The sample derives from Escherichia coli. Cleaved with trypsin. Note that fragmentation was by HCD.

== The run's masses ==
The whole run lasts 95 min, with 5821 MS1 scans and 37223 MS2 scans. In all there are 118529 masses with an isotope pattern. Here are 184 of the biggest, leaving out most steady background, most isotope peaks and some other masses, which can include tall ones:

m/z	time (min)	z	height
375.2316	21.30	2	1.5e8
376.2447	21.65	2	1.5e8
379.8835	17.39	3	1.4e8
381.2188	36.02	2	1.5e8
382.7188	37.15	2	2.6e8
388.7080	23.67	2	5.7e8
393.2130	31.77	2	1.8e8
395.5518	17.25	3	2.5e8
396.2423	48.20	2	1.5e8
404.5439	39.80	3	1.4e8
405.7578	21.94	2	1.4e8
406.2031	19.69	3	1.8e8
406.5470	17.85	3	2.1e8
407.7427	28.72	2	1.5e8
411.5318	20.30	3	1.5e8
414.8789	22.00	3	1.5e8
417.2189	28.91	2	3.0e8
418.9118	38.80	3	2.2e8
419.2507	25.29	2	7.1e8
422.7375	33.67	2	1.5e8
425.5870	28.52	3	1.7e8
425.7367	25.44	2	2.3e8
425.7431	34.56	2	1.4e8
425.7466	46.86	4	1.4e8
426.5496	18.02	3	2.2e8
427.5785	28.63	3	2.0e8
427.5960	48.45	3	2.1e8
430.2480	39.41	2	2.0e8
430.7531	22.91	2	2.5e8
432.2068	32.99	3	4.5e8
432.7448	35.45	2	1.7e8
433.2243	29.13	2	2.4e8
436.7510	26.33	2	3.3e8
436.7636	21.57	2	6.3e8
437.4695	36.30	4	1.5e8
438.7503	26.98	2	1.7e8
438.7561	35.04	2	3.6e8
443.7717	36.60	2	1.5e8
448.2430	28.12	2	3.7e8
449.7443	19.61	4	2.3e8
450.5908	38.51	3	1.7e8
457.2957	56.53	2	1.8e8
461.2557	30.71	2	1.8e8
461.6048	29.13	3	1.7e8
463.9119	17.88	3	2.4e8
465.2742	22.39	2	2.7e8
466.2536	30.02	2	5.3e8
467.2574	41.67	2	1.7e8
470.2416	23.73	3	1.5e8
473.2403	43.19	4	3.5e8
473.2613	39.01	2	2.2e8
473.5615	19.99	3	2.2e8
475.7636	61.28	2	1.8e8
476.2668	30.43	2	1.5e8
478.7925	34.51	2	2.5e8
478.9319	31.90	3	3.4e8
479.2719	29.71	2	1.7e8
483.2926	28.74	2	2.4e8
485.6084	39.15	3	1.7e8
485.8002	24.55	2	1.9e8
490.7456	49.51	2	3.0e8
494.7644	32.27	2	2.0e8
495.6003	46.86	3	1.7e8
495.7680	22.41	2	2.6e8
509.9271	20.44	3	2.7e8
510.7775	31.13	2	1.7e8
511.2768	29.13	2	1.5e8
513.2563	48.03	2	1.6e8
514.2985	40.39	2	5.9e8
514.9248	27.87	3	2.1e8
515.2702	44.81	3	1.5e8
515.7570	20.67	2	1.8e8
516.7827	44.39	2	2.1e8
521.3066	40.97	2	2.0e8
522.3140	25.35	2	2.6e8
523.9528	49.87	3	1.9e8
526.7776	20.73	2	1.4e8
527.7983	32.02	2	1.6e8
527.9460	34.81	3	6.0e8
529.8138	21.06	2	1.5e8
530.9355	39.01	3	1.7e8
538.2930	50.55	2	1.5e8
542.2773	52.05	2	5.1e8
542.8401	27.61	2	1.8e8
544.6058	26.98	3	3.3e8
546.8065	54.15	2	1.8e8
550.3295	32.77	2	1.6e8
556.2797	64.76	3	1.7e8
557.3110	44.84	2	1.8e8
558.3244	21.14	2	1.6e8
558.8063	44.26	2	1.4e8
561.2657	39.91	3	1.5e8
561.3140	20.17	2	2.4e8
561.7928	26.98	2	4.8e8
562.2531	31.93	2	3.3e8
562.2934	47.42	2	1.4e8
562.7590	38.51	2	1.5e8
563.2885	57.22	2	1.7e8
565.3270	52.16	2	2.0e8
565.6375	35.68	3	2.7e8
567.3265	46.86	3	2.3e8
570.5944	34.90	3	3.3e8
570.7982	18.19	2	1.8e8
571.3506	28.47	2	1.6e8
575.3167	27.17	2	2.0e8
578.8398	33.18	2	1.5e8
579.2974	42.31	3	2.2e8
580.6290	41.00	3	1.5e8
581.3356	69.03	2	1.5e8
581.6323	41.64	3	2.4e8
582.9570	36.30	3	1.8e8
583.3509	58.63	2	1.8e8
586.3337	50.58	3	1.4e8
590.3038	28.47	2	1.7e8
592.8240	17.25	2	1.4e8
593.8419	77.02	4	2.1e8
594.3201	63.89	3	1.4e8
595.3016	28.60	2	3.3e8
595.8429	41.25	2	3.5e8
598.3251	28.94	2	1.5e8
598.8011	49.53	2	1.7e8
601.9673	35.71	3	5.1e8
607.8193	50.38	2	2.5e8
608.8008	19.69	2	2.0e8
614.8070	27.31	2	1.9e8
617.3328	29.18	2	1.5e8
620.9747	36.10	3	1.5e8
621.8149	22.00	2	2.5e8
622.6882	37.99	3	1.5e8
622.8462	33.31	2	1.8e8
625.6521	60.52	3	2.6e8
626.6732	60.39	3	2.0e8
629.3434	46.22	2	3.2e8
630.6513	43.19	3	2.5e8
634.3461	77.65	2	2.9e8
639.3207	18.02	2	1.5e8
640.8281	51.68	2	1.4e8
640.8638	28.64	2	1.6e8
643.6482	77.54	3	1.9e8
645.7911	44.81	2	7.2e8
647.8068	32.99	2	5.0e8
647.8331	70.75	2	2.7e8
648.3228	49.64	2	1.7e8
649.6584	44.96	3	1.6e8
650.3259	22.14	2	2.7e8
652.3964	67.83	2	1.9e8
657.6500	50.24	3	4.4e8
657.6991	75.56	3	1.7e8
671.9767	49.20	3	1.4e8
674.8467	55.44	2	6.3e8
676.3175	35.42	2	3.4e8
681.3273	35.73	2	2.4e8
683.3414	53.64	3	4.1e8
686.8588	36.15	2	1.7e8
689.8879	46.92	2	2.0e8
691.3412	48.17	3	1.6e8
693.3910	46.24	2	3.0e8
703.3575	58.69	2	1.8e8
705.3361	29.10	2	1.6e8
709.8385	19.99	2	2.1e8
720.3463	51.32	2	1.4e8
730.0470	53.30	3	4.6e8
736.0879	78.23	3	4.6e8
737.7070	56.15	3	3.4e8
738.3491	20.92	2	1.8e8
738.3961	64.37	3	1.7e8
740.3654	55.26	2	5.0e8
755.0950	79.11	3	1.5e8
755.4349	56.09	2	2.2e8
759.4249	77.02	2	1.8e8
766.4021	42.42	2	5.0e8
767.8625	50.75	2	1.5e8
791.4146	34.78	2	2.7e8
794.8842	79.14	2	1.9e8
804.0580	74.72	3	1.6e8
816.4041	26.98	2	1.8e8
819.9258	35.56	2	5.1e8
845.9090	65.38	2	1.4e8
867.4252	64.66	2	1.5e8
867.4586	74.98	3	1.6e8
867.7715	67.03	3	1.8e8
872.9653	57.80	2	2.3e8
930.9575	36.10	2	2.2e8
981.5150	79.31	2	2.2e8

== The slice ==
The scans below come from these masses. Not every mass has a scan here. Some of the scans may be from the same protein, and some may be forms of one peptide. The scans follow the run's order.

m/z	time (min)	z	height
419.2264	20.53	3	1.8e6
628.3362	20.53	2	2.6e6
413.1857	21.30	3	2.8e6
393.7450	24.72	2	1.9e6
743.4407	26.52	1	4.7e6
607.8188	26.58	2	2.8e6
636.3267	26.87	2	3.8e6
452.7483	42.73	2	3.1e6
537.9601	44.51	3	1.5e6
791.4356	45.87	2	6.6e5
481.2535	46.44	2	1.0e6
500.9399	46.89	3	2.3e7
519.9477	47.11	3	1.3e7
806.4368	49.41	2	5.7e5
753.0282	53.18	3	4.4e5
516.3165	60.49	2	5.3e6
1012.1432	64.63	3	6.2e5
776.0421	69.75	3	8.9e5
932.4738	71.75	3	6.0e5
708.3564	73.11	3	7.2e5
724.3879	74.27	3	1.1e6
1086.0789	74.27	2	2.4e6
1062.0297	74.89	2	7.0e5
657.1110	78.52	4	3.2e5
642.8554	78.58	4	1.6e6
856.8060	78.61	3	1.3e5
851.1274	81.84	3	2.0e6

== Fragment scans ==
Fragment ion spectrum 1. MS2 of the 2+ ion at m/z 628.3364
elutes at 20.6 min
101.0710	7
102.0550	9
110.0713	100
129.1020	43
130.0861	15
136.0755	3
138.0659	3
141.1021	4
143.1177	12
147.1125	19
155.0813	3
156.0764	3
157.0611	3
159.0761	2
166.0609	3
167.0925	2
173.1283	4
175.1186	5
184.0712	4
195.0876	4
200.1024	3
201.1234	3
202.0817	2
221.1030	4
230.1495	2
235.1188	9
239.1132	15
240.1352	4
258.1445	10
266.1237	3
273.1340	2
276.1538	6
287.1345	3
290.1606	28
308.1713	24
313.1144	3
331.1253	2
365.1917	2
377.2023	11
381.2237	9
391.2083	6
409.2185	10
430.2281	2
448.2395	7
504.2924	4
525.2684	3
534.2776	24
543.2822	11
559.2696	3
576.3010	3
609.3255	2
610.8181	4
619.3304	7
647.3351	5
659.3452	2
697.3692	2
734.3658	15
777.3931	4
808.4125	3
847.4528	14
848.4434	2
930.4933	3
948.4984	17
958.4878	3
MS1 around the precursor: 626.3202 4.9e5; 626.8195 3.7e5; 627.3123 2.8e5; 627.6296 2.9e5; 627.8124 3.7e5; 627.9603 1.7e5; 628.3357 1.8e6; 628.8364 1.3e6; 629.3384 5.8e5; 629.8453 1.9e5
Peak labels:
ion	m/z
imm(H)	110.07
y1-H2O	129.10
b3-H2O	290.16
y10-H2O²⁺	534.28
b3	308.17
y1	147.11
y9	948.50
y1-NH3	130.09
y7	734.37
internal HT	239.11
y8	847.45
a2	143.12
y3	377.20
y10²⁺	543.28
b4	409.22
y2-H2O	258.14
a4	381.22
imm(E)	102.06
imm(Q)	101.07
y4	448.24
precursor-H2O²⁺	619.33
b4-H2O	391.21
y2	276.15
y6	647.34
b5-H2O	504.29
internal LS-CO	173.13
internal HT-H2O	221.10
y9-H2O	930.49
internal LS	201.12
y5	576.30
internal AQ	200.10
internal SAQ	287.13
y5-NH3	559.27
internal SA	159.08
y4-H2O	430.23
ID: GIHTLSAQATEK (secure)
Source protein: Cysteine desulfurase (sufS, Q7ADI4)

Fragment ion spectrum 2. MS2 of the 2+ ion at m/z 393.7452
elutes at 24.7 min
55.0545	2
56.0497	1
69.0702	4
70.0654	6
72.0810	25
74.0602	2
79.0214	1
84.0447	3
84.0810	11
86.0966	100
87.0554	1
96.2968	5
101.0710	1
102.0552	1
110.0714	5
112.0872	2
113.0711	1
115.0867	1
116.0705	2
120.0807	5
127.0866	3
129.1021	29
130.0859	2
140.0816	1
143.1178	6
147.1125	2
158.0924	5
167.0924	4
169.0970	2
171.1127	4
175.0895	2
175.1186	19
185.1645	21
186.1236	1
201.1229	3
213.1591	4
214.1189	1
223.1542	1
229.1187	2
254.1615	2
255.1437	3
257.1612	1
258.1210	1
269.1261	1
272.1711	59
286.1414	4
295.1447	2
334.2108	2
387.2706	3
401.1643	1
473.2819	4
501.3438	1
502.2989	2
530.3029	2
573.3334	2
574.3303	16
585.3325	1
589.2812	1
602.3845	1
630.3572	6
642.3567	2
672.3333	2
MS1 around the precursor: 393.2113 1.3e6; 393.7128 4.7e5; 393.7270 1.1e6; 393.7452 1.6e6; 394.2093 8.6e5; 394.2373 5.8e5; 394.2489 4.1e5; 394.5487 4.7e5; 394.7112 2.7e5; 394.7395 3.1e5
Peak labels:
ion	m/z
imm(L/I)	86.10
imm(V)	72.08
a2	185.16
y1	175.12
y5	574.33
internal GL-CO	143.12
y1-NH3	158.09
internal GL	171.11
b2	213.16
y4	473.28
internal VT	201.12
imm(Q-NH3)	84.04
imm(R-NH3)	112.09
imm(T)	74.06
imm(Q)	101.07
ID: LVTGLQR (favoured)
Source protein: Cysteine desulfurase (sufS, Q7ADI4), if the peptide is right

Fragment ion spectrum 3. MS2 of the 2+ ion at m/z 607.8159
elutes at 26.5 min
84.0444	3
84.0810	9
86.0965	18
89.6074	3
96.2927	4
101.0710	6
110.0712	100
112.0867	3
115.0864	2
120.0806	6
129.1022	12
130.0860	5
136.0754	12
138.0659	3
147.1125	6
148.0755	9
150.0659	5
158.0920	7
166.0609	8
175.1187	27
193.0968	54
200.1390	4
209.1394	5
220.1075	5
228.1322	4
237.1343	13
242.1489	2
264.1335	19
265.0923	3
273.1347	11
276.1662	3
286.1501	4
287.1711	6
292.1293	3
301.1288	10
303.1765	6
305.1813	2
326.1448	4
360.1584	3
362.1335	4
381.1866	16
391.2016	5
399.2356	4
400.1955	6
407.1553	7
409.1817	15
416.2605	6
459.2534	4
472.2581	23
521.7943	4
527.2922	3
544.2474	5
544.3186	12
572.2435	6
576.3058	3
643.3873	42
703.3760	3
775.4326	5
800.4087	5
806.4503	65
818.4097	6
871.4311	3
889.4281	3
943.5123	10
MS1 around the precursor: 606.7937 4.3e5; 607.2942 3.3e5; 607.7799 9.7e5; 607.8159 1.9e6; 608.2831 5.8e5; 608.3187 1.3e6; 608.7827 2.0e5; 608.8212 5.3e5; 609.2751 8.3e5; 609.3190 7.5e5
Peak labels:
ion	m/z
imm(H)	110.07
y7	806.45
y6	643.39
y1	175.12
y8²⁺	472.26
imm(L/I)	86.10
a4	381.19
b4	409.18
internal VH	237.13
y5	544.32
imm(Y)	136.08
internal HY-CO	273.13
internal HY	301.13
y8	943.51
y1-NH3	158.09
imm(Q)	101.07
y3	303.18
b5	572.24
internal VHY	400.20
y4	416.26
internal VH-CO	209.14
a5	544.25
y4-NH3	399.24
y3-NH3	286.15
internal VQ-CO	200.14
internal VQ	228.13
y9²⁺	521.79
imm(Q-NH3)	84.04
y5-NH3	527.29
imm(R-NH3)	112.09
internal QI	242.15
ID: GDVHYVQIGAR (secure)
Source protein: Protein YrdA (yrdA, P0A9W9)

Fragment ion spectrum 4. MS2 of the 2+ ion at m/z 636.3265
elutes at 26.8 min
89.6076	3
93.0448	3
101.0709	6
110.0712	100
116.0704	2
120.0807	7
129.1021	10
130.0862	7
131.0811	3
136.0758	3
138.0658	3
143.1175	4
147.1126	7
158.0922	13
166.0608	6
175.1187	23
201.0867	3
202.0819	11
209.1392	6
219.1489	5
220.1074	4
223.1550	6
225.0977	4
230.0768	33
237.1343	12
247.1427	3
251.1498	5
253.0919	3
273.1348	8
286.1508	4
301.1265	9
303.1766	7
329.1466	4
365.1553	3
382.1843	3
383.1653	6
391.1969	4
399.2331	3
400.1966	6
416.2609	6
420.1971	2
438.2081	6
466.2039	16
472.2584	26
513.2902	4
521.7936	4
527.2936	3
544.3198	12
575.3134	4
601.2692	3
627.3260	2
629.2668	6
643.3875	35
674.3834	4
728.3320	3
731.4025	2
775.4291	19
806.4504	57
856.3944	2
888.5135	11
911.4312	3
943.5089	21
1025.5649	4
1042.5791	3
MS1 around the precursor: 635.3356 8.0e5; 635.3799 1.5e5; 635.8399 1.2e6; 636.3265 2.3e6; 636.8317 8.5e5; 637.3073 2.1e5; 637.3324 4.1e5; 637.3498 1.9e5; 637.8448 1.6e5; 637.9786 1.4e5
Compared with scan 3, the neutral mass is about 57.02 Da heavier. The peaks in common include that scan's y3, y4, y5, y6, y7, y8, y8²⁺ and y9²⁺. Shifted by that mass: scan 3's b4 to 466.20, b5 to 629.27.
Peak labels:
ion	m/z
imm(H)	110.07
y7	806.45
y6	643.39
b2	230.08
y8²⁺	472.26
y1	175.12
y8	943.51
b4	466.20
y1-NH3	158.09
y5	544.32
internal VH	237.13
a2	202.08
internal HY	301.13
internal HY-CO	273.13
y3	303.18
internal VH-CO	209.14
internal VHY	400.20
y4	416.26
imm(Q)	101.07
a4	438.21
b5	629.27
internal YVQ	391.20
y9²⁺	521.79
y3-NH3	286.15
b3	329.15
y4-NH3	399.23
b6	728.33
y5-NH3	527.29
imm(Y)	136.08
a5	601.27
y9	1042.58
precursor-H2O²⁺	627.33
b7	856.39
ID: (cam)-GDVHYVQIGAR (favoured)
Source protein: Protein YrdA (yrdA, P0A9W9), if the peptide is right

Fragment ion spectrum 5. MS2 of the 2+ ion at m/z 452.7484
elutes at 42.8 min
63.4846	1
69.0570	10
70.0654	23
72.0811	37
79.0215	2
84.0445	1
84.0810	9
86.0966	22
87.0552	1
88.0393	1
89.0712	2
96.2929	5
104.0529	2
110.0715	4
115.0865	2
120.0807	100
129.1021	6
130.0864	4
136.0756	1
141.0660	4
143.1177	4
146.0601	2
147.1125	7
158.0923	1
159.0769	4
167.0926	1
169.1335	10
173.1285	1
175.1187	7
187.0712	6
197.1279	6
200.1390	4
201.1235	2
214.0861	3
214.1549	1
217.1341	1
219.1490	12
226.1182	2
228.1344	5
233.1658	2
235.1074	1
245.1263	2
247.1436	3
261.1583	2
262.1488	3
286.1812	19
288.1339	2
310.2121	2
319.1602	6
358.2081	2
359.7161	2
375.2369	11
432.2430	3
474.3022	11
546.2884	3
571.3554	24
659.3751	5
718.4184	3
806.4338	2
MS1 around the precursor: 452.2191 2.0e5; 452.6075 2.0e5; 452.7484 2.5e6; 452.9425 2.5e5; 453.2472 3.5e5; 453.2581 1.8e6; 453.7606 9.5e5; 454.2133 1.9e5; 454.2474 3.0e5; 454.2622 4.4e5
Peak labels:
ion	m/z
imm(F)	120.08
imm(V)	72.08
y5	571.36
imm(P)	70.07
imm(L/I)	86.10
y5²⁺	286.18
y4	474.30
y3	375.24
internal PV-CO	169.13
y1	175.12
internal PV	197.13
b2	187.07
a2	159.08
y2	262.15
y6	718.42
internal LS	201.12
y3-NH3	358.21
internal PVL	310.21
y2-NH3	245.13
y6²⁺	359.72
imm(D)	88.04
y1-NH3	158.09
internal LS-CO	173.13
ID: ADFPVLSR (secure)
Source protein: Cysteine desulfurase (sufS, Q7ADI4)

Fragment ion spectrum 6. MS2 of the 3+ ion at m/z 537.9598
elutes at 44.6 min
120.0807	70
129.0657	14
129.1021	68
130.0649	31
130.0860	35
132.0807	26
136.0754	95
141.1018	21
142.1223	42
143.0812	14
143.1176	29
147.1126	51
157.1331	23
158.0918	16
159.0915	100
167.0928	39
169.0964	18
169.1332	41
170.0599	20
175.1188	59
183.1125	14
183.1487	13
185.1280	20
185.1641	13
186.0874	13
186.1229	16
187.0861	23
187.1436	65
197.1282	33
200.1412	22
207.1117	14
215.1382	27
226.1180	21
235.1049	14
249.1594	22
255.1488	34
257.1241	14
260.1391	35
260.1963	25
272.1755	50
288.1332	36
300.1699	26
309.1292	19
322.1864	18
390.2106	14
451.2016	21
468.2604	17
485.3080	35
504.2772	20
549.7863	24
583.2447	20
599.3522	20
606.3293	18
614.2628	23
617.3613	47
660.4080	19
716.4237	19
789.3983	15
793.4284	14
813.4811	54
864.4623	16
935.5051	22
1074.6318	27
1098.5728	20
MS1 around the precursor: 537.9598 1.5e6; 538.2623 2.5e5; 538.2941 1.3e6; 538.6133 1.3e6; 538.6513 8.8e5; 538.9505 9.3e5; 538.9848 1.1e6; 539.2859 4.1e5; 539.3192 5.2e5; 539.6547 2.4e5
Peak labels:
ion	m/z
imm(W)	159.09
imm(Y)	136.08
y1-H2O	129.10
a2	187.14
y1	147.11
y1-NH3	130.09
y4	485.31
b2-H2O	197.13
b2	215.14
y2	260.20
y9²⁺	549.79
y8	935.51
internal AAH(cam)N	451.20
y9	1098.57
y5	599.35
y10²⁺	606.33
y8²⁺	468.26
y7	864.46
y6	793.43
ID: ITWLYAAH(cam)NPQLK (probable)
Source protein: Putative carboxymethylenebutenolidase (ysgA, Q8X8L4)

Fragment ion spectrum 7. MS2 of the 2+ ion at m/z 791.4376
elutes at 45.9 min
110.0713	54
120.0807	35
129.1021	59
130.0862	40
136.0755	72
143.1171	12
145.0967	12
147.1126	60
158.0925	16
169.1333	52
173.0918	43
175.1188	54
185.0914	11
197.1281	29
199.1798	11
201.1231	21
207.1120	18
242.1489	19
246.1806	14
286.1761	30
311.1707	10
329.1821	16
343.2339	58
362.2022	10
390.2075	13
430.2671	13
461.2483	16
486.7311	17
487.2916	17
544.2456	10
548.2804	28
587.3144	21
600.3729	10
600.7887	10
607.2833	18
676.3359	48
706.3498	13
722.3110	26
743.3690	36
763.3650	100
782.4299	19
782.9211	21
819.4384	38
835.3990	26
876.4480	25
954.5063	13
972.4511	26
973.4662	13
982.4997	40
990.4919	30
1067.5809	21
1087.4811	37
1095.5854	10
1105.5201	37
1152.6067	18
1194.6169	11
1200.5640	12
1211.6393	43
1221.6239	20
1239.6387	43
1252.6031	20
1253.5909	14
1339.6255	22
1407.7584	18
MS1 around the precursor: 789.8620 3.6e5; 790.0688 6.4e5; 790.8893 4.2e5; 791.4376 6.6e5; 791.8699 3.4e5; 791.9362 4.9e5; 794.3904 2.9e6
Peak labels:
ion	m/z
imm(Y)	136.08
y1	147.11
y1-H2O	129.10
y3	343.23
b11	1239.64
a11	1211.64
y1-NH3	130.09
b8	982.50
b7	819.44
precursor-NH3²⁺	782.92
b11-H2O	1221.62
precursor-H2O²⁺	782.43
y13-H2O	1407.76
b10	1152.61
y5	487.29
y2	246.18
b6	706.35
y4	430.27
a8	954.51
b9	1095.59
y6	600.37
ID: RLESGYLYLGSPVK (secure)
Source protein: Protein YrdA (yrdA, P0A9W9)

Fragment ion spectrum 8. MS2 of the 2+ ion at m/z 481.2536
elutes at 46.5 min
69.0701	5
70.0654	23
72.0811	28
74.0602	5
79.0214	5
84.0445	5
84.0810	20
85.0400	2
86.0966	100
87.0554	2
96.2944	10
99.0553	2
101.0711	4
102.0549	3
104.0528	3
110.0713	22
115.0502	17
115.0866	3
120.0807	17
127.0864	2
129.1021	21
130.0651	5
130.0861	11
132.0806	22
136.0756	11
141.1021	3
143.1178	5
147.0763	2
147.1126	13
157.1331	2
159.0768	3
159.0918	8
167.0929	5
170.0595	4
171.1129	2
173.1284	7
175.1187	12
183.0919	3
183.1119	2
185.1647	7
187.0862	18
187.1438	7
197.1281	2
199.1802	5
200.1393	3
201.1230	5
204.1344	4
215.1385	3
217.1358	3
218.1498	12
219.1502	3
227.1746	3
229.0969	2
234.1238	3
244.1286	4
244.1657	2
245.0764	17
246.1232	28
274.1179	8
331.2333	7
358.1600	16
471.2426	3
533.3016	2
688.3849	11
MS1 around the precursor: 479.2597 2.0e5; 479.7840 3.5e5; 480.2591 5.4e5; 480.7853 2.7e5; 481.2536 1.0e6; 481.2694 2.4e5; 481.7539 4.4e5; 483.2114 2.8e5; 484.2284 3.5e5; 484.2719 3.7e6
Peak labels:
ion	m/z
imm(L/I)	86.10
a2	246.12
y1-H2O	129.10
imm(K-NH3)	84.08
internal DEI	358.16
y1	147.11
y2	218.15
y1-NH3	130.09
y6	688.38
b2	274.12
imm(W)	159.09
y3	331.23
imm(E-H2O)	84.04
y2-NH3	201.12
imm(E)	102.05
y2-H2O	200.14
internal DEII	471.24
ID: SWDEIIAK (secure)
Source protein: Cytochrome c peroxidase Ccp (ccp, P37197)

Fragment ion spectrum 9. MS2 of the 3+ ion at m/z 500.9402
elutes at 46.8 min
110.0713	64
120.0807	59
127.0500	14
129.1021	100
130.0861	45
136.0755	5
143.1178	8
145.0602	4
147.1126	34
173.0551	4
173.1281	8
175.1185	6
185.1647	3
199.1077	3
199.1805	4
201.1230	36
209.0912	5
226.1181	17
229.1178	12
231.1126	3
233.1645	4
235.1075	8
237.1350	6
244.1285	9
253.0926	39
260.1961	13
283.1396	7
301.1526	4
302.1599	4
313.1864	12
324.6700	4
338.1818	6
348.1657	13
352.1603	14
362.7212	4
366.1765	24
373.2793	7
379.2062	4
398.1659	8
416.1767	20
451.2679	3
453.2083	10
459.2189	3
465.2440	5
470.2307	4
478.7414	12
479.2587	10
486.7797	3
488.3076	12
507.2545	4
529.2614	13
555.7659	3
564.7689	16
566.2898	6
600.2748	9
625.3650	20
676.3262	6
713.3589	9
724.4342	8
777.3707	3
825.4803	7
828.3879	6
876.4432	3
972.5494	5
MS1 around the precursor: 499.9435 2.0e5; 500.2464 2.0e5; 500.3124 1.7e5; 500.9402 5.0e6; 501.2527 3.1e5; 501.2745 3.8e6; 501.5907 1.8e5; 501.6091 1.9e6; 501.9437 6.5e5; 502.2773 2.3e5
Peak labels:
ion	m/z
y1-H2O	129.10
imm(H)	110.07
imm(F)	120.08
y1-NH3	130.09
internal HD	253.09
internal TV	201.12
y1	147.11
internal HDI	366.18
y5	625.37
b4	416.18
b10²⁺	564.77
internal VHD	352.16
b5	529.26
y2	260.20
internal DI	229.12
y4	488.31
y5²⁺	313.19
internal HDIL	479.26
internal TVHD	453.21
internal DK	244.13
b4-H2O	398.17
y6	724.43
internal TV-CO	173.13
b3-H2O	283.14
y3	373.28
y7	825.48
internal TVH	338.18
b6	676.33
internal VH	237.14
y8	972.55
internal VHDI	465.24
a2	145.06
b9²⁺	507.25
b3	301.15
b2	173.06
y6²⁺	362.72
b7	777.37
y8²⁺	486.78
b8	876.44
b10-H2O²⁺	555.77
ID: GDKDIFTVHDILK (secure)
Source protein: Tryptophan synthase beta chain (trpB, P0A879)

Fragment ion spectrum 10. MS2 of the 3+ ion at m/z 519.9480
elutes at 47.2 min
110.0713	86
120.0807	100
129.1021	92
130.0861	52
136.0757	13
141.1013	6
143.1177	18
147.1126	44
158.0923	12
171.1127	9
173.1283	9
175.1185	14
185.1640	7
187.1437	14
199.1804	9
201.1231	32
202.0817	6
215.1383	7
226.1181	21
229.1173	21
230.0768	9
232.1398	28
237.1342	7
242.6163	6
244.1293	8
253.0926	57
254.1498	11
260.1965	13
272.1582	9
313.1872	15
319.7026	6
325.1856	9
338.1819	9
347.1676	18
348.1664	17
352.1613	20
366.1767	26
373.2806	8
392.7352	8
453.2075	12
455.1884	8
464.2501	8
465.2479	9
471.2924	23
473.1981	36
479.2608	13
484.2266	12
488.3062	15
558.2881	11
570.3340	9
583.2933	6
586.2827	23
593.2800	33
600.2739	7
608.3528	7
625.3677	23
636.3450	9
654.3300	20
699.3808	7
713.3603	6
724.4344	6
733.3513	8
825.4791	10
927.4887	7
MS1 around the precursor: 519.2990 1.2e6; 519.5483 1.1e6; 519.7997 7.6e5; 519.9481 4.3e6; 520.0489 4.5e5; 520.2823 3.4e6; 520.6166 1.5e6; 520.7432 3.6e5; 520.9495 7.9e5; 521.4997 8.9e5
Relative to scan 9, this peptide measures about 57.02 Da heavier. The peaks in common include that scan's y1, y2, y3, y4, y5, y5²⁺, y6 and y7. Moved by the same mass, divided by the ion's charge: scan 9's b2 to 230.08, b4 to 473.20, b5 to 586.28, b6 to 733.35, b10²⁺ to 593.28.
Peak labels:
ion	m/z
imm(F)	120.08
y1-H2O	129.10
imm(H)	110.07
internal HD	253.09
y1-NH3	130.09
y1	147.11
b4	473.20
b10²⁺	593.28
internal TV	201.12
internal HDI	366.18
y5	625.37
b5	586.28
internal DI	229.12
internal VHD	352.16
y5²⁺	313.19
y4	488.31
y3²⁺	187.14
y2	260.20
internal HDIL	479.26
internal TVHD	453.21
a5	558.29
y7	825.48
b2	230.08
internal VHDI	465.25
internal TV-CO	173.13
internal TVH	338.18
b6	733.35
internal DK	244.13
b4-H2O	455.19
y3	373.28
internal VH	237.13
y6	724.43
a2	202.08
ID: (cam)-GDKDIFTVHDILK (favoured)
Source protein: Tryptophan synthase beta chain (trpB, P0A879), if the peptide is right

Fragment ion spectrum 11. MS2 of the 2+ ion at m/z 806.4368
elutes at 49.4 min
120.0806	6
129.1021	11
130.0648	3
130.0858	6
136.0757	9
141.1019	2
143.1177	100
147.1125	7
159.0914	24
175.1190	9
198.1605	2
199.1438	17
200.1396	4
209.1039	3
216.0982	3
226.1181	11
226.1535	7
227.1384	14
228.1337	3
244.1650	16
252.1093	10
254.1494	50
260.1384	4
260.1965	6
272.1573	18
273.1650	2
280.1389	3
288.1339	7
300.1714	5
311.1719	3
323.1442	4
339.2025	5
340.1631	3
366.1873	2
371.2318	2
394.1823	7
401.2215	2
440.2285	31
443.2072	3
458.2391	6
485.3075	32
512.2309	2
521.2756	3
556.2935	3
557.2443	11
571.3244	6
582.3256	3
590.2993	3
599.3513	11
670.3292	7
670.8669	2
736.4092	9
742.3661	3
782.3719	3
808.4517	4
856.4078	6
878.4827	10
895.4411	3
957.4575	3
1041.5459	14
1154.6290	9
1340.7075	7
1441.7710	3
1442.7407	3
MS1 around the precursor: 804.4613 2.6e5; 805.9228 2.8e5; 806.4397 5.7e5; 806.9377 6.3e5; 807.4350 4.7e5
The same neutral mass as scan 6, in a different charge state, but 5 min later. A modification may sit on another residue here, which would move the fragments between the two sites. Recurring here: that scan's y1, y2, y4 and y5.
Peak labels:
ion	m/z
a1	143.12
b2-H2O	254.15
y4	485.31
b3-H2O	440.23
imm(W)	159.09
b2	272.16
a2	244.17
y9	1041.55
y1-H2O	129.10
y5	599.35
internal PQ	226.12
internal HN	252.11
y8	878.48
imm(Y)	136.08
y6	736.41
y10	1154.63
internal TW	288.13
internal AAHN	394.18
y11	1340.71
y1	147.11
y1-NH3	130.09
b4	571.32
b3	458.24
y2	260.20
internal PQL	339.20
internal WL	300.17
internal AHN	323.14
internal TW-CO	260.14
internal NPQ	340.16
y9²⁺	521.28
internal AAH	280.14
y5-NH3	582.33
internal AH	209.10
y3-NH3	371.23
ID: (cam)-ITWLYAAHNPQLK (favoured)
Source protein: Putative carboxymethylenebutenolidase (ysgA, Q8X8L4), if the peptide is right

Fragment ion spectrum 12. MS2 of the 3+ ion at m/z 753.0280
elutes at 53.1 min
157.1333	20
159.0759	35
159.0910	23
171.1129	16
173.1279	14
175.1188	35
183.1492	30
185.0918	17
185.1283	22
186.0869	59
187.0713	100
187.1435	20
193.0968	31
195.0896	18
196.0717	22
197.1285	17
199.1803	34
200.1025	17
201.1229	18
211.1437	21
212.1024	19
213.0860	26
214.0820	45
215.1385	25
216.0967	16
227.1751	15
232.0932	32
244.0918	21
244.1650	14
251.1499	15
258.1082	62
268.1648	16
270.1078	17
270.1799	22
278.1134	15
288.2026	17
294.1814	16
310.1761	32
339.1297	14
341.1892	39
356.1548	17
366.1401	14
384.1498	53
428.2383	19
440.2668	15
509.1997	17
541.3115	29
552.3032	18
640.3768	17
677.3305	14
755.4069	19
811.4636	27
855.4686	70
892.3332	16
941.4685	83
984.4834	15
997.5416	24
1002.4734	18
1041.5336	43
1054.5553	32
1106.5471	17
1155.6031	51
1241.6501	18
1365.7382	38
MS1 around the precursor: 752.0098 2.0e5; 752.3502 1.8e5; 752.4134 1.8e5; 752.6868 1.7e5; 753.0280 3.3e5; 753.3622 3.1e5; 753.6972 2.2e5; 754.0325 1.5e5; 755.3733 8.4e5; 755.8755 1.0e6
Peak labels:
ion	m/z
y9	941.47
internal NPDG	384.15
y11	1155.60
b2-H2O	214.08
y3	341.19
y13	1365.74
b2	232.09
y10	1054.56
y5	541.31
y7	755.41
internal PDG	270.11
b4	509.20
y6	640.38
y4	440.27
ID: (cam)-SSYNPDGNPLTIGEDVTVGHK (favoured)
Source protein: Protein YrdA (yrdA, P0A9W9), if the peptide is right

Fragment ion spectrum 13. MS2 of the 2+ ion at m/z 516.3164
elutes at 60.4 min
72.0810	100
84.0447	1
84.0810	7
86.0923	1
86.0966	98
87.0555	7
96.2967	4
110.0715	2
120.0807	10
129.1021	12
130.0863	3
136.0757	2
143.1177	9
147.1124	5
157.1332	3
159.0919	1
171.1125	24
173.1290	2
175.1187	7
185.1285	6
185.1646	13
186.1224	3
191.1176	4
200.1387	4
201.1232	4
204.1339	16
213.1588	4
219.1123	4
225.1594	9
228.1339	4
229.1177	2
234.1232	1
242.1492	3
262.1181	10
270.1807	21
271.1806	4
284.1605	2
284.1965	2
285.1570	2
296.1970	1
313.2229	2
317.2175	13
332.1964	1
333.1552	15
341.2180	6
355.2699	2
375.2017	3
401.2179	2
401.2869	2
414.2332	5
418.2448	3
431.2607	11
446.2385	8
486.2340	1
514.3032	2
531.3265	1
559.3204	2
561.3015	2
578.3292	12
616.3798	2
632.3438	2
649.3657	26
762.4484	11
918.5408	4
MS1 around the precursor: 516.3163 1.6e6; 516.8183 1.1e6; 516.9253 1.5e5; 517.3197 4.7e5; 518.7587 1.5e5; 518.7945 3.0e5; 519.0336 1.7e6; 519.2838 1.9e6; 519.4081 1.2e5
Peak labels:
ion	m/z
imm(V)	72.08
imm(L/I)	86.10
y6	649.37
b2	171.11
b3	270.18
y2	204.13
internal AFN	333.16
y3	317.22
internal VI-CO	185.16
y1-H2O	129.10
y5	578.33
y7	762.45
y4	431.26
internal FN	262.12
imm(F)	120.08
a2	143.12
internal IAFN	446.24
imm(N)	87.06
imm(K-NH3)	84.08
internal GVIA	341.22
internal IA	185.13
y4-NH3	414.23
y1	147.11
internal AF	219.11
y9	918.54
internal NL	228.13
internal NL-CO	200.14
internal VI	213.16
internal AF-CO	191.12
internal IA-CO	157.13
internal FNL	375.20
y2-H2O	186.12
y1-NH3	130.09
y6-NH3	632.34
y5-NH3	561.30
internal VIA	284.20
internal NLG	285.16
internal IAF	332.20
internal FN-CO	234.12
ID: LGVIAFNLGK (secure)
Source protein: Cysteine desulfurase (sufS, Q7ADI4)

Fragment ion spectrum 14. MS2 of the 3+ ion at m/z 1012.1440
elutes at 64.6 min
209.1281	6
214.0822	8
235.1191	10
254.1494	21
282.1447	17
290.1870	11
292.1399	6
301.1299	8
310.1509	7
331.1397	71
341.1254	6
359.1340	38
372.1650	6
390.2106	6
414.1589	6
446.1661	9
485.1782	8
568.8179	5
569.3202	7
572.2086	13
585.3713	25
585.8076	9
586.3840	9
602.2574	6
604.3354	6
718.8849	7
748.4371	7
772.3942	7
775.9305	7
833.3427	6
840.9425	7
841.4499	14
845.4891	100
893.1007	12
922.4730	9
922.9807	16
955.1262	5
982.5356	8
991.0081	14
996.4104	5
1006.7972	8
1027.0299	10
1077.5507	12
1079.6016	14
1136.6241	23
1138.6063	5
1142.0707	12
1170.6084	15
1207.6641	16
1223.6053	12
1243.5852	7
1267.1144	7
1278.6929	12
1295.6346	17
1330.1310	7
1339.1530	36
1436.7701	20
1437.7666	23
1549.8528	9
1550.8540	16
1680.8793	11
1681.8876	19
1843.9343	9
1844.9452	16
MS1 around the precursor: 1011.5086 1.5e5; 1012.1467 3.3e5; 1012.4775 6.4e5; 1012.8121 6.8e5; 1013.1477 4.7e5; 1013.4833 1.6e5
Peak labels:
ion	m/z
y7	845.49
a2	331.14
b2	359.13
y5	585.37
y10	1136.62
y14 isotope	1437.77
y14	1436.77
y16 isotope	1681.89
y15 isotope	1550.85
y17²⁺ isotope	922.98
y17 isotope	1844.95
y11	1207.66
y18²⁺	991.01
y16²⁺ isotope	841.45
y9	1079.60
b5-H2O	572.21
y12	1278.69
y16	1680.88
internal PH	235.12
y17²⁺	922.47
b3	446.17
y15	1549.85
y17	1843.93
b4-H2O	485.18
y8	982.54
internal HY	301.13
y6	748.44
y14²⁺	718.88
y16²⁺	840.94
y25-NH3²⁺	1330.13
internal TAH	310.15
y10²⁺ isotope	569.32
internal AHY	372.17
y11²⁺	604.34
b2-H2O	341.13
internal GPH	292.14
y10²⁺	568.82
ID: (cam)-DWSGSYETAHYMLGTAAGPHPYPTIVR (favoured)
Source protein: Tryptophan synthase beta chain (trpB, P0A879), if the peptide is right

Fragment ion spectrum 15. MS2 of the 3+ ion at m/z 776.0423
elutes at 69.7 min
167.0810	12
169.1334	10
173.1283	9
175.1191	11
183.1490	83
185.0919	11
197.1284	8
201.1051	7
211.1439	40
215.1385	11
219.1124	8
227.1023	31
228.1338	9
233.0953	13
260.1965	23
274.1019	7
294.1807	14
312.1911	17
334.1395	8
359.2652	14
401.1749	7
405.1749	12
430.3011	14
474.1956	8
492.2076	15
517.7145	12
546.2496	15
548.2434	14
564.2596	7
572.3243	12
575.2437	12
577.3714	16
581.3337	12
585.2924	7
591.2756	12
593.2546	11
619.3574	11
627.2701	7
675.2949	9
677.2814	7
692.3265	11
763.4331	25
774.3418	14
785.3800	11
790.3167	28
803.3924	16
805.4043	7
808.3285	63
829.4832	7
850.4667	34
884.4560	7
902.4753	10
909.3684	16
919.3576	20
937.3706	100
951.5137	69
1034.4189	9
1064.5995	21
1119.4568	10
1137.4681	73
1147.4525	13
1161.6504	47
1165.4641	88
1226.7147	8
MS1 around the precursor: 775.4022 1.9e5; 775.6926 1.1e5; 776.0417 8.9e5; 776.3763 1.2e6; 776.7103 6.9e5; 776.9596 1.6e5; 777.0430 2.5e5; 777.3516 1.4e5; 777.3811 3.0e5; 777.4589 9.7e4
Peak labels:
ion	m/z
b7	937.37
b9	1165.46
internal PL-CO	183.15
a9	1137.47
y9	951.51
b6	808.33
y11	1161.65
internal PL	211.14
y8	850.47
internal EP	227.10
b6-H2O	790.32
y7	763.43
y2	260.20
y10	1064.60
b7-H2O	919.36
internal PLT	312.19
y5	577.37
b4-H2O	546.25
y3	359.27
internal PLT-H2O	294.18
y4	430.30
internal FRED	548.24
a2	233.10
b9-H2O	1147.45
y11-H2O²⁺	572.32
b8²⁺	517.71
y11²⁺	581.33
internal GEFA	405.17
internal LT	215.14
b5-H2O	675.29
b8	1034.42
internal GEF	334.14
internal LT-H2O	197.13
internal FA	219.11
internal SGE	274.10
b4	564.26
internal RED	401.17
ID: EMFREDEPMPLTSGEFAVLK (secure)
Source protein: DNA-binding dual transcriptional regulator OmpR (ompR, P0AA18)

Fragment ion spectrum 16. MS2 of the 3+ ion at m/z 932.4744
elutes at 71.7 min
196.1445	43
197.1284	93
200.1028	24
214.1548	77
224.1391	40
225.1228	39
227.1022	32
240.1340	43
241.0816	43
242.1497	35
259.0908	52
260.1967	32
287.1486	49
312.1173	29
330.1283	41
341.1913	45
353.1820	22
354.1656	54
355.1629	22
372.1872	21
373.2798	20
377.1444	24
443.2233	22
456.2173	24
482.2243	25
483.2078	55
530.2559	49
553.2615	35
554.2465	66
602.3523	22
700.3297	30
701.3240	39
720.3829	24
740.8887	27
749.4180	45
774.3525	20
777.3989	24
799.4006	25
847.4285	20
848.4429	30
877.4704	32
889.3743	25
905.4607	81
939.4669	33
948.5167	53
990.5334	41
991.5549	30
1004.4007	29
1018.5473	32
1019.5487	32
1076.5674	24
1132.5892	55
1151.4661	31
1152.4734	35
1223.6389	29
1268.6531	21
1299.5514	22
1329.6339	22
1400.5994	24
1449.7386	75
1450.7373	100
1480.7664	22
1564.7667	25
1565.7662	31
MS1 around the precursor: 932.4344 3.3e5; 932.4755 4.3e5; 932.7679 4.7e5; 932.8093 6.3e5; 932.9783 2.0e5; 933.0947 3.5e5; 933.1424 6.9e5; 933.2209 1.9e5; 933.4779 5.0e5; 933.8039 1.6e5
Peak labels:
ion	m/z
y12 isotope	1450.74
a2	214.15
y12	1449.74
b5-NH3	554.25
b4-NH3	483.21
b3-NH3	354.17
y8	948.52
y6	749.42
internal EEA	330.13
b2-H2O	224.14
internal PEFQAQ	701.32
b2-NH3	225.12
b2	242.15
b5-H2O	553.26
y2	260.20
y7	877.47
y13 isotope	1565.77
b6-H2O	700.33
internal EEA-H2O	312.12
y10	1223.64
y13	1564.77
b7-H2O	799.40
b4-H2O	482.22
internal FND	377.14
y9	1076.57
b3-H2O	353.18
b12-NH3	1329.63
internal AQKD	443.22
y5	602.35
internal QKD	372.19
y3	373.28
ID: QLEEAFVSAQKDPEFQAQFNDLLK (probable)
Source protein: Tryptophan synthase beta chain (trpB, P0A879)

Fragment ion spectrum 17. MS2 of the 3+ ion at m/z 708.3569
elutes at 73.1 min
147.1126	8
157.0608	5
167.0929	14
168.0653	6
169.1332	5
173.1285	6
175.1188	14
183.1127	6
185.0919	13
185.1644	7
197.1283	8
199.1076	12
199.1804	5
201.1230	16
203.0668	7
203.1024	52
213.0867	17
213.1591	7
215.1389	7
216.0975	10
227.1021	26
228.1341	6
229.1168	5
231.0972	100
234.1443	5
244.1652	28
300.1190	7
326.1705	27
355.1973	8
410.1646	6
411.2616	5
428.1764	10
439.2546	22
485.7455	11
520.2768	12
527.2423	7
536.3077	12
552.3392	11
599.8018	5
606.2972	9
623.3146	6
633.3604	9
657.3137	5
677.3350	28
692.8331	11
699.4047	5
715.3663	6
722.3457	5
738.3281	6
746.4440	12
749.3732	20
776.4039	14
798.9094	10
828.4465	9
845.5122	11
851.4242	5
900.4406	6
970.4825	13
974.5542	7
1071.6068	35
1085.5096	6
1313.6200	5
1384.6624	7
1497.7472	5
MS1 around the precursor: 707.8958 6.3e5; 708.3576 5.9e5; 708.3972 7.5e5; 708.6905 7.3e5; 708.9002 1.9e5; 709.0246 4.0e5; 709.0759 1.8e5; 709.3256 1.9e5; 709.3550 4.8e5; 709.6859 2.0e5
Peak labels:
ion	m/z
y6	677.34
y13²⁺	749.37
y7	776.40
y1	175.12
y8	970.48
y12²⁺	692.83
y8²⁺	485.75
internal PDSQ	428.18
y14²⁺	798.91
y5	606.30
b2	197.13
b5	527.24
y12	1384.66
internal PDS	300.12
y9	1085.51
y11²⁺	657.31
y13	1497.75
y10²⁺	599.80
a2	169.13
y11	1313.62
ID: VPDSQVLADLDH(cam)VASWASR (probable)
Source protein: Putative carboxymethylenebutenolidase (ysgA, Q8X8L4)

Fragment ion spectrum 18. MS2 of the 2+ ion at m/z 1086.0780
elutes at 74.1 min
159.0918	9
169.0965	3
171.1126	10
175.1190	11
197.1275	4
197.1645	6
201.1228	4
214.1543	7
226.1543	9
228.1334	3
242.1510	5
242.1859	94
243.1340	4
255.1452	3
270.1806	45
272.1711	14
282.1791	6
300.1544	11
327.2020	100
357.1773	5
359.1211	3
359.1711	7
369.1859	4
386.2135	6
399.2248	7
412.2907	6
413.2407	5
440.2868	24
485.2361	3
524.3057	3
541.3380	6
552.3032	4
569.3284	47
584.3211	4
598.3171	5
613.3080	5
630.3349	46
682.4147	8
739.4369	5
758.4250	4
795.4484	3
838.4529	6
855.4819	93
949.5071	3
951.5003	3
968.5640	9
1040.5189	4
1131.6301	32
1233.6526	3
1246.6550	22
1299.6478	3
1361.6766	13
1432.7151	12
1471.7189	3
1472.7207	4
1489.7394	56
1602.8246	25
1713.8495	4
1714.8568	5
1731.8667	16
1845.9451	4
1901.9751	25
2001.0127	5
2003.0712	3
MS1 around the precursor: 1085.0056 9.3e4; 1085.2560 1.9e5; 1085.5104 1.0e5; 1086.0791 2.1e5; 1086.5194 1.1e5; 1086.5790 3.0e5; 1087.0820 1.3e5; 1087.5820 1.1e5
Peak labels:
ion	m/z
b3	327.20
a2	242.19
y7	855.48
y13	1489.74
b5	569.33
y5	630.33
b2	270.18
y9	1131.63
y14	1602.82
y17	1901.98
b4	440.29
y10	1246.66
y15	1731.87
y2	272.17
y11	1361.68
y12	1432.72
y1	175.12
internal GLE	300.15
b1	171.11
internal PK	226.15
y8	968.56
b6	682.41
internal PFN	359.17
internal VGLE	399.22
y7-NH3	838.45
a4	412.29
y3	386.21
internal IGA	242.15
b7	739.44
y15-H2O isotope	1714.86
internal GLEI	413.24
y5-NH3	613.31
internal IGAD	357.18
y15-H2O	1713.85
internal LE	243.13
y3-NH3	369.19
b10	1040.52
y6	758.43
y13-NH3	1472.72
internal PKPFN	584.32
y2-NH3	255.15
internal GADD	359.12
y13-H2O	1471.72
ID: (cam)-IVGLEIGADDYIPKPFNPR (probable)
Source protein: DNA-binding dual transcriptional regulator OmpR (ompR, P0AA18)

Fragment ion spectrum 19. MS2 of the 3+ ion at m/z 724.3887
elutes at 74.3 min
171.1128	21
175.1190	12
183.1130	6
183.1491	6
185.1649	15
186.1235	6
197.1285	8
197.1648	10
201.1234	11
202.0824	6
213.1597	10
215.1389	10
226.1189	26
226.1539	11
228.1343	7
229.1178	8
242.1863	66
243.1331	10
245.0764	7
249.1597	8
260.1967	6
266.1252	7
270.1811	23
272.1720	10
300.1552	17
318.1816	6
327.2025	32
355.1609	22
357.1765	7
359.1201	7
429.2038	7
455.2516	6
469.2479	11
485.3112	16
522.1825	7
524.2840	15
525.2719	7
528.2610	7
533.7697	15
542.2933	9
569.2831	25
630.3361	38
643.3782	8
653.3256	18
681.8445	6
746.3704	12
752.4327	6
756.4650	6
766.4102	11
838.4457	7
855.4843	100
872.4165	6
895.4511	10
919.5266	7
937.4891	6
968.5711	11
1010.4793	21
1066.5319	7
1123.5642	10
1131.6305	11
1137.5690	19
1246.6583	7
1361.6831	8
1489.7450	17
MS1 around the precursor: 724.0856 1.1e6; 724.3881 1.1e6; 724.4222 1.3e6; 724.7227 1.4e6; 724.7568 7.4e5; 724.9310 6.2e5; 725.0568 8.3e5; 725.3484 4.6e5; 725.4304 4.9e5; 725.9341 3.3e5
The same neutral mass as scan 18, in a different charge state and at about the same time. Shared peaks include that scan's y2, y5, y7, y8, y9, y10, y11 and y13.
Peak labels:
ion	m/z
y7	855.48
a2	242.19
y5	630.34
b3	327.20
b2	270.18
b1	171.11
internal GLE	300.16
y13	1489.75
y1	175.12
y9	1131.63
internal PK	226.15
y8	968.57
internal LE-CO	215.14
internal LE	243.13
y2	272.17
y11	1361.68
y10	1246.66
internal GADD	359.12
internal IGAD	357.18
ID: (cam)-IVGLEIGADDYIPKPFNPR (probable)
Source protein: DNA-binding dual transcriptional regulator OmpR (ompR, P0AA18)

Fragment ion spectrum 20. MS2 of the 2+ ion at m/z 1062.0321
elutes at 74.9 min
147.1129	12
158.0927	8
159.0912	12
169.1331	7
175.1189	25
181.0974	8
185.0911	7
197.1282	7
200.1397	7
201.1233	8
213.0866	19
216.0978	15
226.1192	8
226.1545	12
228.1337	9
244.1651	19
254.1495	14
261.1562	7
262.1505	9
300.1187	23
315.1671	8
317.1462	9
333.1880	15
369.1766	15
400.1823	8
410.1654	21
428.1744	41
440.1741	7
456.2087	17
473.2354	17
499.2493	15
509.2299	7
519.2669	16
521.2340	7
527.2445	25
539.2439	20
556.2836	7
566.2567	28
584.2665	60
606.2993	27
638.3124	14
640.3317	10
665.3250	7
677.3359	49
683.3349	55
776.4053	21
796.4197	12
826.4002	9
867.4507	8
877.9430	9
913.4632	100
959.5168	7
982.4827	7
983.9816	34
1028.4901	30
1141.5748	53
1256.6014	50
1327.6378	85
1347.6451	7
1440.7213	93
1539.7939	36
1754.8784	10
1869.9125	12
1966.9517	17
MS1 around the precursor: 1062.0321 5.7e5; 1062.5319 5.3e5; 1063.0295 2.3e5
Same neutral mass as scan 17, in a different charge state, but 2 min later. A modification may sit on another residue here, which would move the fragments between the two sites. Shared peaks include that scan's y1, y5, y6 and y7.
Peak labels:
ion	m/z
y8	913.46
y13	1440.72
y12	1327.64
b5	584.27
b6	683.33
y10	1141.57
y11	1256.60
y6	677.34
internal PDSQ	428.17
y14	1539.79
y18²⁺	983.98
y9	1028.49
b5-H2O	566.26
y5	606.30
internal PDSQV	527.24
y1	175.12
internal PDS	300.12
y7	776.41
internal PD	213.09
y18	1966.95
b4	456.21
y4	519.27
b3	369.18
y3	333.19
internal SQ	216.10
b2	254.15
imm(W)	159.09
y17	1869.91
a2	226.15
b7	796.42
internal PDSQVL	640.33
y16	1754.88
y2	262.15
y16²⁺	877.94
internal QV	228.13
internal SQV	315.17
y1-NH3	158.09
b8	867.45
b9	982.48
b6-H2O	665.33
internal QV-CO	200.14
internal PD-CO	185.09
b12	1347.65
ID: (cam)-VPDSQVLADLDHVASWASR (probable)
Source protein: Putative carboxymethylenebutenolidase (ysgA, Q8X8L4)

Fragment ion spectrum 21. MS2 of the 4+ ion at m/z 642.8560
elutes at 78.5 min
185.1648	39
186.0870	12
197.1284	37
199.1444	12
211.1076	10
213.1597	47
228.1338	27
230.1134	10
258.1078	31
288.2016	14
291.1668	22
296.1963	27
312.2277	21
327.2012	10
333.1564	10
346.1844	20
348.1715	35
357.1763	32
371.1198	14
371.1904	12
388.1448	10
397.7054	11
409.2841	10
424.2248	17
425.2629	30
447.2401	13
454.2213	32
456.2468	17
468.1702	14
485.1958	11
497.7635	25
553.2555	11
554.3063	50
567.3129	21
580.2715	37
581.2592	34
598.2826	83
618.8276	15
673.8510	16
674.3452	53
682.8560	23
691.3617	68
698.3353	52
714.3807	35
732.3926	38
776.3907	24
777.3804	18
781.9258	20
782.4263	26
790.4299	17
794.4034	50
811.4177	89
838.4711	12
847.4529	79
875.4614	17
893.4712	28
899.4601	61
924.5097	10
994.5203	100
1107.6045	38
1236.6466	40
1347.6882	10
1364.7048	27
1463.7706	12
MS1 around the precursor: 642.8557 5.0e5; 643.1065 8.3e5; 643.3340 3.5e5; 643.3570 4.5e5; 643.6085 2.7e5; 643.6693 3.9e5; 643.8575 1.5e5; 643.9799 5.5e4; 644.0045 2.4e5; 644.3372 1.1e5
Peak labels:
ion	m/z
y8	994.52
b6	598.28
y7	847.45
y5	691.36
b8	794.40
y4	554.31
internal VI	213.16
y10	1236.65
internal VI-CO	185.16
y12²⁺	732.39
y9	1107.60
b6-H2O	580.27
internal PV	197.13
b6-NH3	581.26
internal VQE	357.18
internal QE	258.11
y3	425.26
b9	893.47
y11	1364.70
internal PVV	296.20
internal VQ	228.13
y13²⁺ isotope	782.43
y8²⁺	497.76
b8-H2O	776.39
y11²⁺	682.86
internal VVI	312.23
y13²⁺	781.93
y5²⁺	346.18
b8-NH3	777.38
y7²⁺	424.22
b9-H2O	875.46
internal VVQE	456.25
y6	790.43
y11-H2O²⁺	673.85
y10²⁺	618.83
b5-NH3	468.17
b4-NH3	371.12
y2	288.20
y12	1463.77
y14²⁺	838.47
internal VV	199.14
internal QEI	371.19
b5	485.20
b4	388.14
internal VVQ	327.20
y11-NH3	1347.69
internal QE-CO	230.11
ID: QSDGPLPVVIVVQEIFGVHEHIR (secure)
Source protein: Putative carboxymethylenebutenolidase (ysgA, Q8X8L4)

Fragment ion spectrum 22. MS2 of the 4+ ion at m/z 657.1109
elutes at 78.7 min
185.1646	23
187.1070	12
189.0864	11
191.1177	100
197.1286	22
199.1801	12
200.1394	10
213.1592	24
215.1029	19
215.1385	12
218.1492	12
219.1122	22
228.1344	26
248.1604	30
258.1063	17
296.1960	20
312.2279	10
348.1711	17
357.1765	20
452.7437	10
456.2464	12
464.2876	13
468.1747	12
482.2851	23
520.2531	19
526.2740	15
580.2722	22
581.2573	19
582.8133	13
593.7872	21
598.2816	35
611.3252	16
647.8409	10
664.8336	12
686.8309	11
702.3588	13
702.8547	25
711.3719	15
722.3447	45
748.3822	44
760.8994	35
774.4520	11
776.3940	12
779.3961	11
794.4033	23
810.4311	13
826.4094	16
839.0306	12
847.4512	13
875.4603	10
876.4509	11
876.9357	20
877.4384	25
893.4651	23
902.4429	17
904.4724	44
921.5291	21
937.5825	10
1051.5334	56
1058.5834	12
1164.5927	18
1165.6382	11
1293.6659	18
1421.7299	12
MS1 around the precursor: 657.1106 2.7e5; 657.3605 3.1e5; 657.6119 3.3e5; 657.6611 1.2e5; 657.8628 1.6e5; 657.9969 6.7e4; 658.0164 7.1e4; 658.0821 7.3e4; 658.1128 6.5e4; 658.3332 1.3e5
Relative to scan 21, this peptide measures about 57.02 Da heavier. Shared peaks include scan 21's b6, b8 and b9. Shifted by that mass: that scan's y3 to 482.29, y4 to 611.33, y5 to 748.38, y6 to 847.45, y7 to 904.47.
Peak labels:
ion	m/z
y8	1051.53
y7	904.47
y5	748.38
y12²⁺	760.90
b6	598.28
internal VQ	228.13
y11-NH3²⁺	702.85
internal VI	213.16
internal VI-CO	185.16
y3	482.29
b9	893.47
b8	794.40
internal PV	197.13
b6-H2O	580.27
internal PVV	296.20
internal VQE	357.18
b6-NH3	581.26
y10	1293.67
internal QE	258.11
y4	611.33
y11²⁺	711.37
y8²⁺	526.27
y13²⁺	810.43
y9²⁺	582.81
y6	847.45
y11-H2O²⁺	702.36
b5-NH3	468.17
y11	1421.73
internal VVQE	456.25
b8-H2O	776.39
b9-NH3	876.45
b9-H2O	875.46
y7²⁺	452.74
internal VQ-CO	200.14
internal VVI	312.23
ID: QSDGPLPVVIVVQEIFGVHEH(cam)IR (favoured)
Source protein: Putative carboxymethylenebutenolidase (ysgA, Q8X8L4), if the peptide is right

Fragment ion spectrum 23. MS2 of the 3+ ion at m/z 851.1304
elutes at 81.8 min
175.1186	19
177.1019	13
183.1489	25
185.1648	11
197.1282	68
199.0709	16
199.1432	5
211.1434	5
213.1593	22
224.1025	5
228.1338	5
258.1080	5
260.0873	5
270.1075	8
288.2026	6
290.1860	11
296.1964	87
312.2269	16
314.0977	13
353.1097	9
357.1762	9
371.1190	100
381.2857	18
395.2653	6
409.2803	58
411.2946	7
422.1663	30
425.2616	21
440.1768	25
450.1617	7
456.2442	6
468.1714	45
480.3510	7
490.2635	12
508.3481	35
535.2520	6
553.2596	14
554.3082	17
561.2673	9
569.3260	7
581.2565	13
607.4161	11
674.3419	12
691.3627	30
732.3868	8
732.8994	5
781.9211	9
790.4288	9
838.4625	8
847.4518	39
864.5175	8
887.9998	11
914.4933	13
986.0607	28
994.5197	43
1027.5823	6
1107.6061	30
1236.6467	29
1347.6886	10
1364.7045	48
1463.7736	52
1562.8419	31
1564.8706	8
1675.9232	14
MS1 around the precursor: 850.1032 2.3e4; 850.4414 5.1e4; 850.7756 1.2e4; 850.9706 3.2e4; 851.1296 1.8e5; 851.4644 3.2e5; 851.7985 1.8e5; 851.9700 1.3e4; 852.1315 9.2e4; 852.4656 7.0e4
Relative to scan 21, the neutral mass is about 17.03 Da lighter. Shared peaks include that scan's y8, y9, y10, y11, y12, y12²⁺, y13²⁺ and y14²⁺. Moved by the same mass: scan 21's b4 to 371.12, b5 to 468.17, b6 to 581.26.
Peak labels:
ion	m/z
b4	371.12
internal PVV	296.20
internal PV	197.13
internal LPVV	409.28
y12	1463.77
y11	1364.70
b5	468.17
y8	994.52
y7	847.45
internal PVVIV	508.35
y13	1562.84
y5	691.36
y9	1107.61
y10	1236.65
y17²⁺	986.06
a5	440.18
internal PL-CO	183.15
internal VI	213.16
y3	425.26
y1	175.12
y4	554.31
b2	199.07
internal VVI	312.23
y14	1675.92
a6	553.26
b3	314.10
b6	581.26
y5-NH3	674.34
internal VI-CO	185.16
y15²⁺	888.00
internal PVVIVV	607.42
y11-NH3	1347.69
internal VQE	357.18
y13²⁺	781.92
b4-H2O	353.11
y6	790.43
y14²⁺	838.46
internal DGP	270.11
y12²⁺	732.39
b5-H2O	450.16
internal VVIV	411.29
y2	288.20
internal VVQE	456.24
internal VQ	228.13
internal SDG	260.09
internal VV	199.14
internal PL	211.14
internal QE	258.11
ID: (pyro)-QSDGPLPVVIVVQEIFGVHEHIR (secure)
Source protein: Putative carboxymethylenebutenolidase (ysgA, Q8X8L4)

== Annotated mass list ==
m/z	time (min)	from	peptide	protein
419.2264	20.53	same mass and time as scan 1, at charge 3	GIHTLSAQATEK	sufS
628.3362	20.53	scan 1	GIHTLSAQATEK	sufS
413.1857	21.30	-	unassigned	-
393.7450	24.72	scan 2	LVTGLQR (uncertain)	sufS, if the peptide is right
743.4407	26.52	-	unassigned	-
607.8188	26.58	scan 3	GDVHYVQIGAR	yrdA
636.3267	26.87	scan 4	(cam)-GDVHYVQIGAR (uncertain)	yrdA, if the peptide is right
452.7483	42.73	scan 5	ADFPVLSR	sufS
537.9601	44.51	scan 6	ITWLYAAH(cam)NPQLK	ysgA
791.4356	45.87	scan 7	RLESGYLYLGSPVK	yrdA
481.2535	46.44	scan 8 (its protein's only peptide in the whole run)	SWDEIIAK	ccp (rests on one peptide)
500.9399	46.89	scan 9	GDKDIFTVHDILK	trpB
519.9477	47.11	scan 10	(cam)-GDKDIFTVHDILK (uncertain)	trpB, if the peptide is right
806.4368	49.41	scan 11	(cam)-ITWLYAAHNPQLK (uncertain)	ysgA, if the peptide is right
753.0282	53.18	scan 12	(cam)-SSYNPDGNPLTIGEDVTVGHK (uncertain)	yrdA, if the peptide is right
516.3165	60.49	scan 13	LGVIAFNLGK	sufS
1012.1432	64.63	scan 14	(cam)-DWSGSYETAHYMLGTAAGPHPYPTIVR (uncertain)	trpB, if the peptide is right
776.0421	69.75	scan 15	EMFREDEPMPLTSGEFAVLK	ompR
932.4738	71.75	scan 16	QLEEAFVSAQKDPEFQAQFNDLLK	trpB
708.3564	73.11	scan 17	VPDSQVLADLDH(cam)VASWASR	ysgA
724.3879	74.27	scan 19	(cam)-IVGLEIGADDYIPKPFNPR	ompR
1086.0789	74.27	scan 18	(cam)-IVGLEIGADDYIPKPFNPR	ompR
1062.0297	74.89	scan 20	(cam)-VPDSQVLADLDHVASWASR	ysgA
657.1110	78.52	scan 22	QSDGPLPVVIVVQEIFGVHEH(cam)IR (uncertain)	ysgA, if the peptide is right
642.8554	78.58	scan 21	QSDGPLPVVIVVQEIFGVHEHIR	ysgA
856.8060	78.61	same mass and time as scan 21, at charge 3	QSDGPLPVVIVVQEIFGVHEHIR	ysgA
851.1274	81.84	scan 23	(pyro)-QSDGPLPVVIVVQEIFGVHEHIR	ysgA

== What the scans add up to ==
- Scans 1, 5 and 13: 3 peptides of Cysteine desulfurase (sufS, Q7ADI4). These scans cover residues 10-17, 57-68 and 332-341 of its 406 residues. Scan 2 may belong here too.
- Scans 3 and 7: 2 peptides of Protein YrdA (yrdA, P0A9W9). These scans cover residues 47-57 and 135-148 of its 184 residues. Scans 4 and 12 may belong here too.
- Scans 6, 17, 20, 21 and 23: 3 peptides of Putative carboxymethylenebutenolidase (ysgA, Q8X8L4). These scans cover residues 51-73, 115-133 and 152-164 of its 271 residues. Scans 11 and 22 may belong here too.
- Scans 9 and 16: 2 peptides of Tryptophan synthase beta chain (trpB, P0A879). These scans cover residues 27-50 and 380-392 of its 397 residues. Scans 10 and 14 may belong here too.
- Scans 15, 18 and 19: 2 peptides of DNA-binding dual transcriptional regulator OmpR (ompR, P0AA18). These scans cover residues 92-110 and 151-170 of its 239 residues.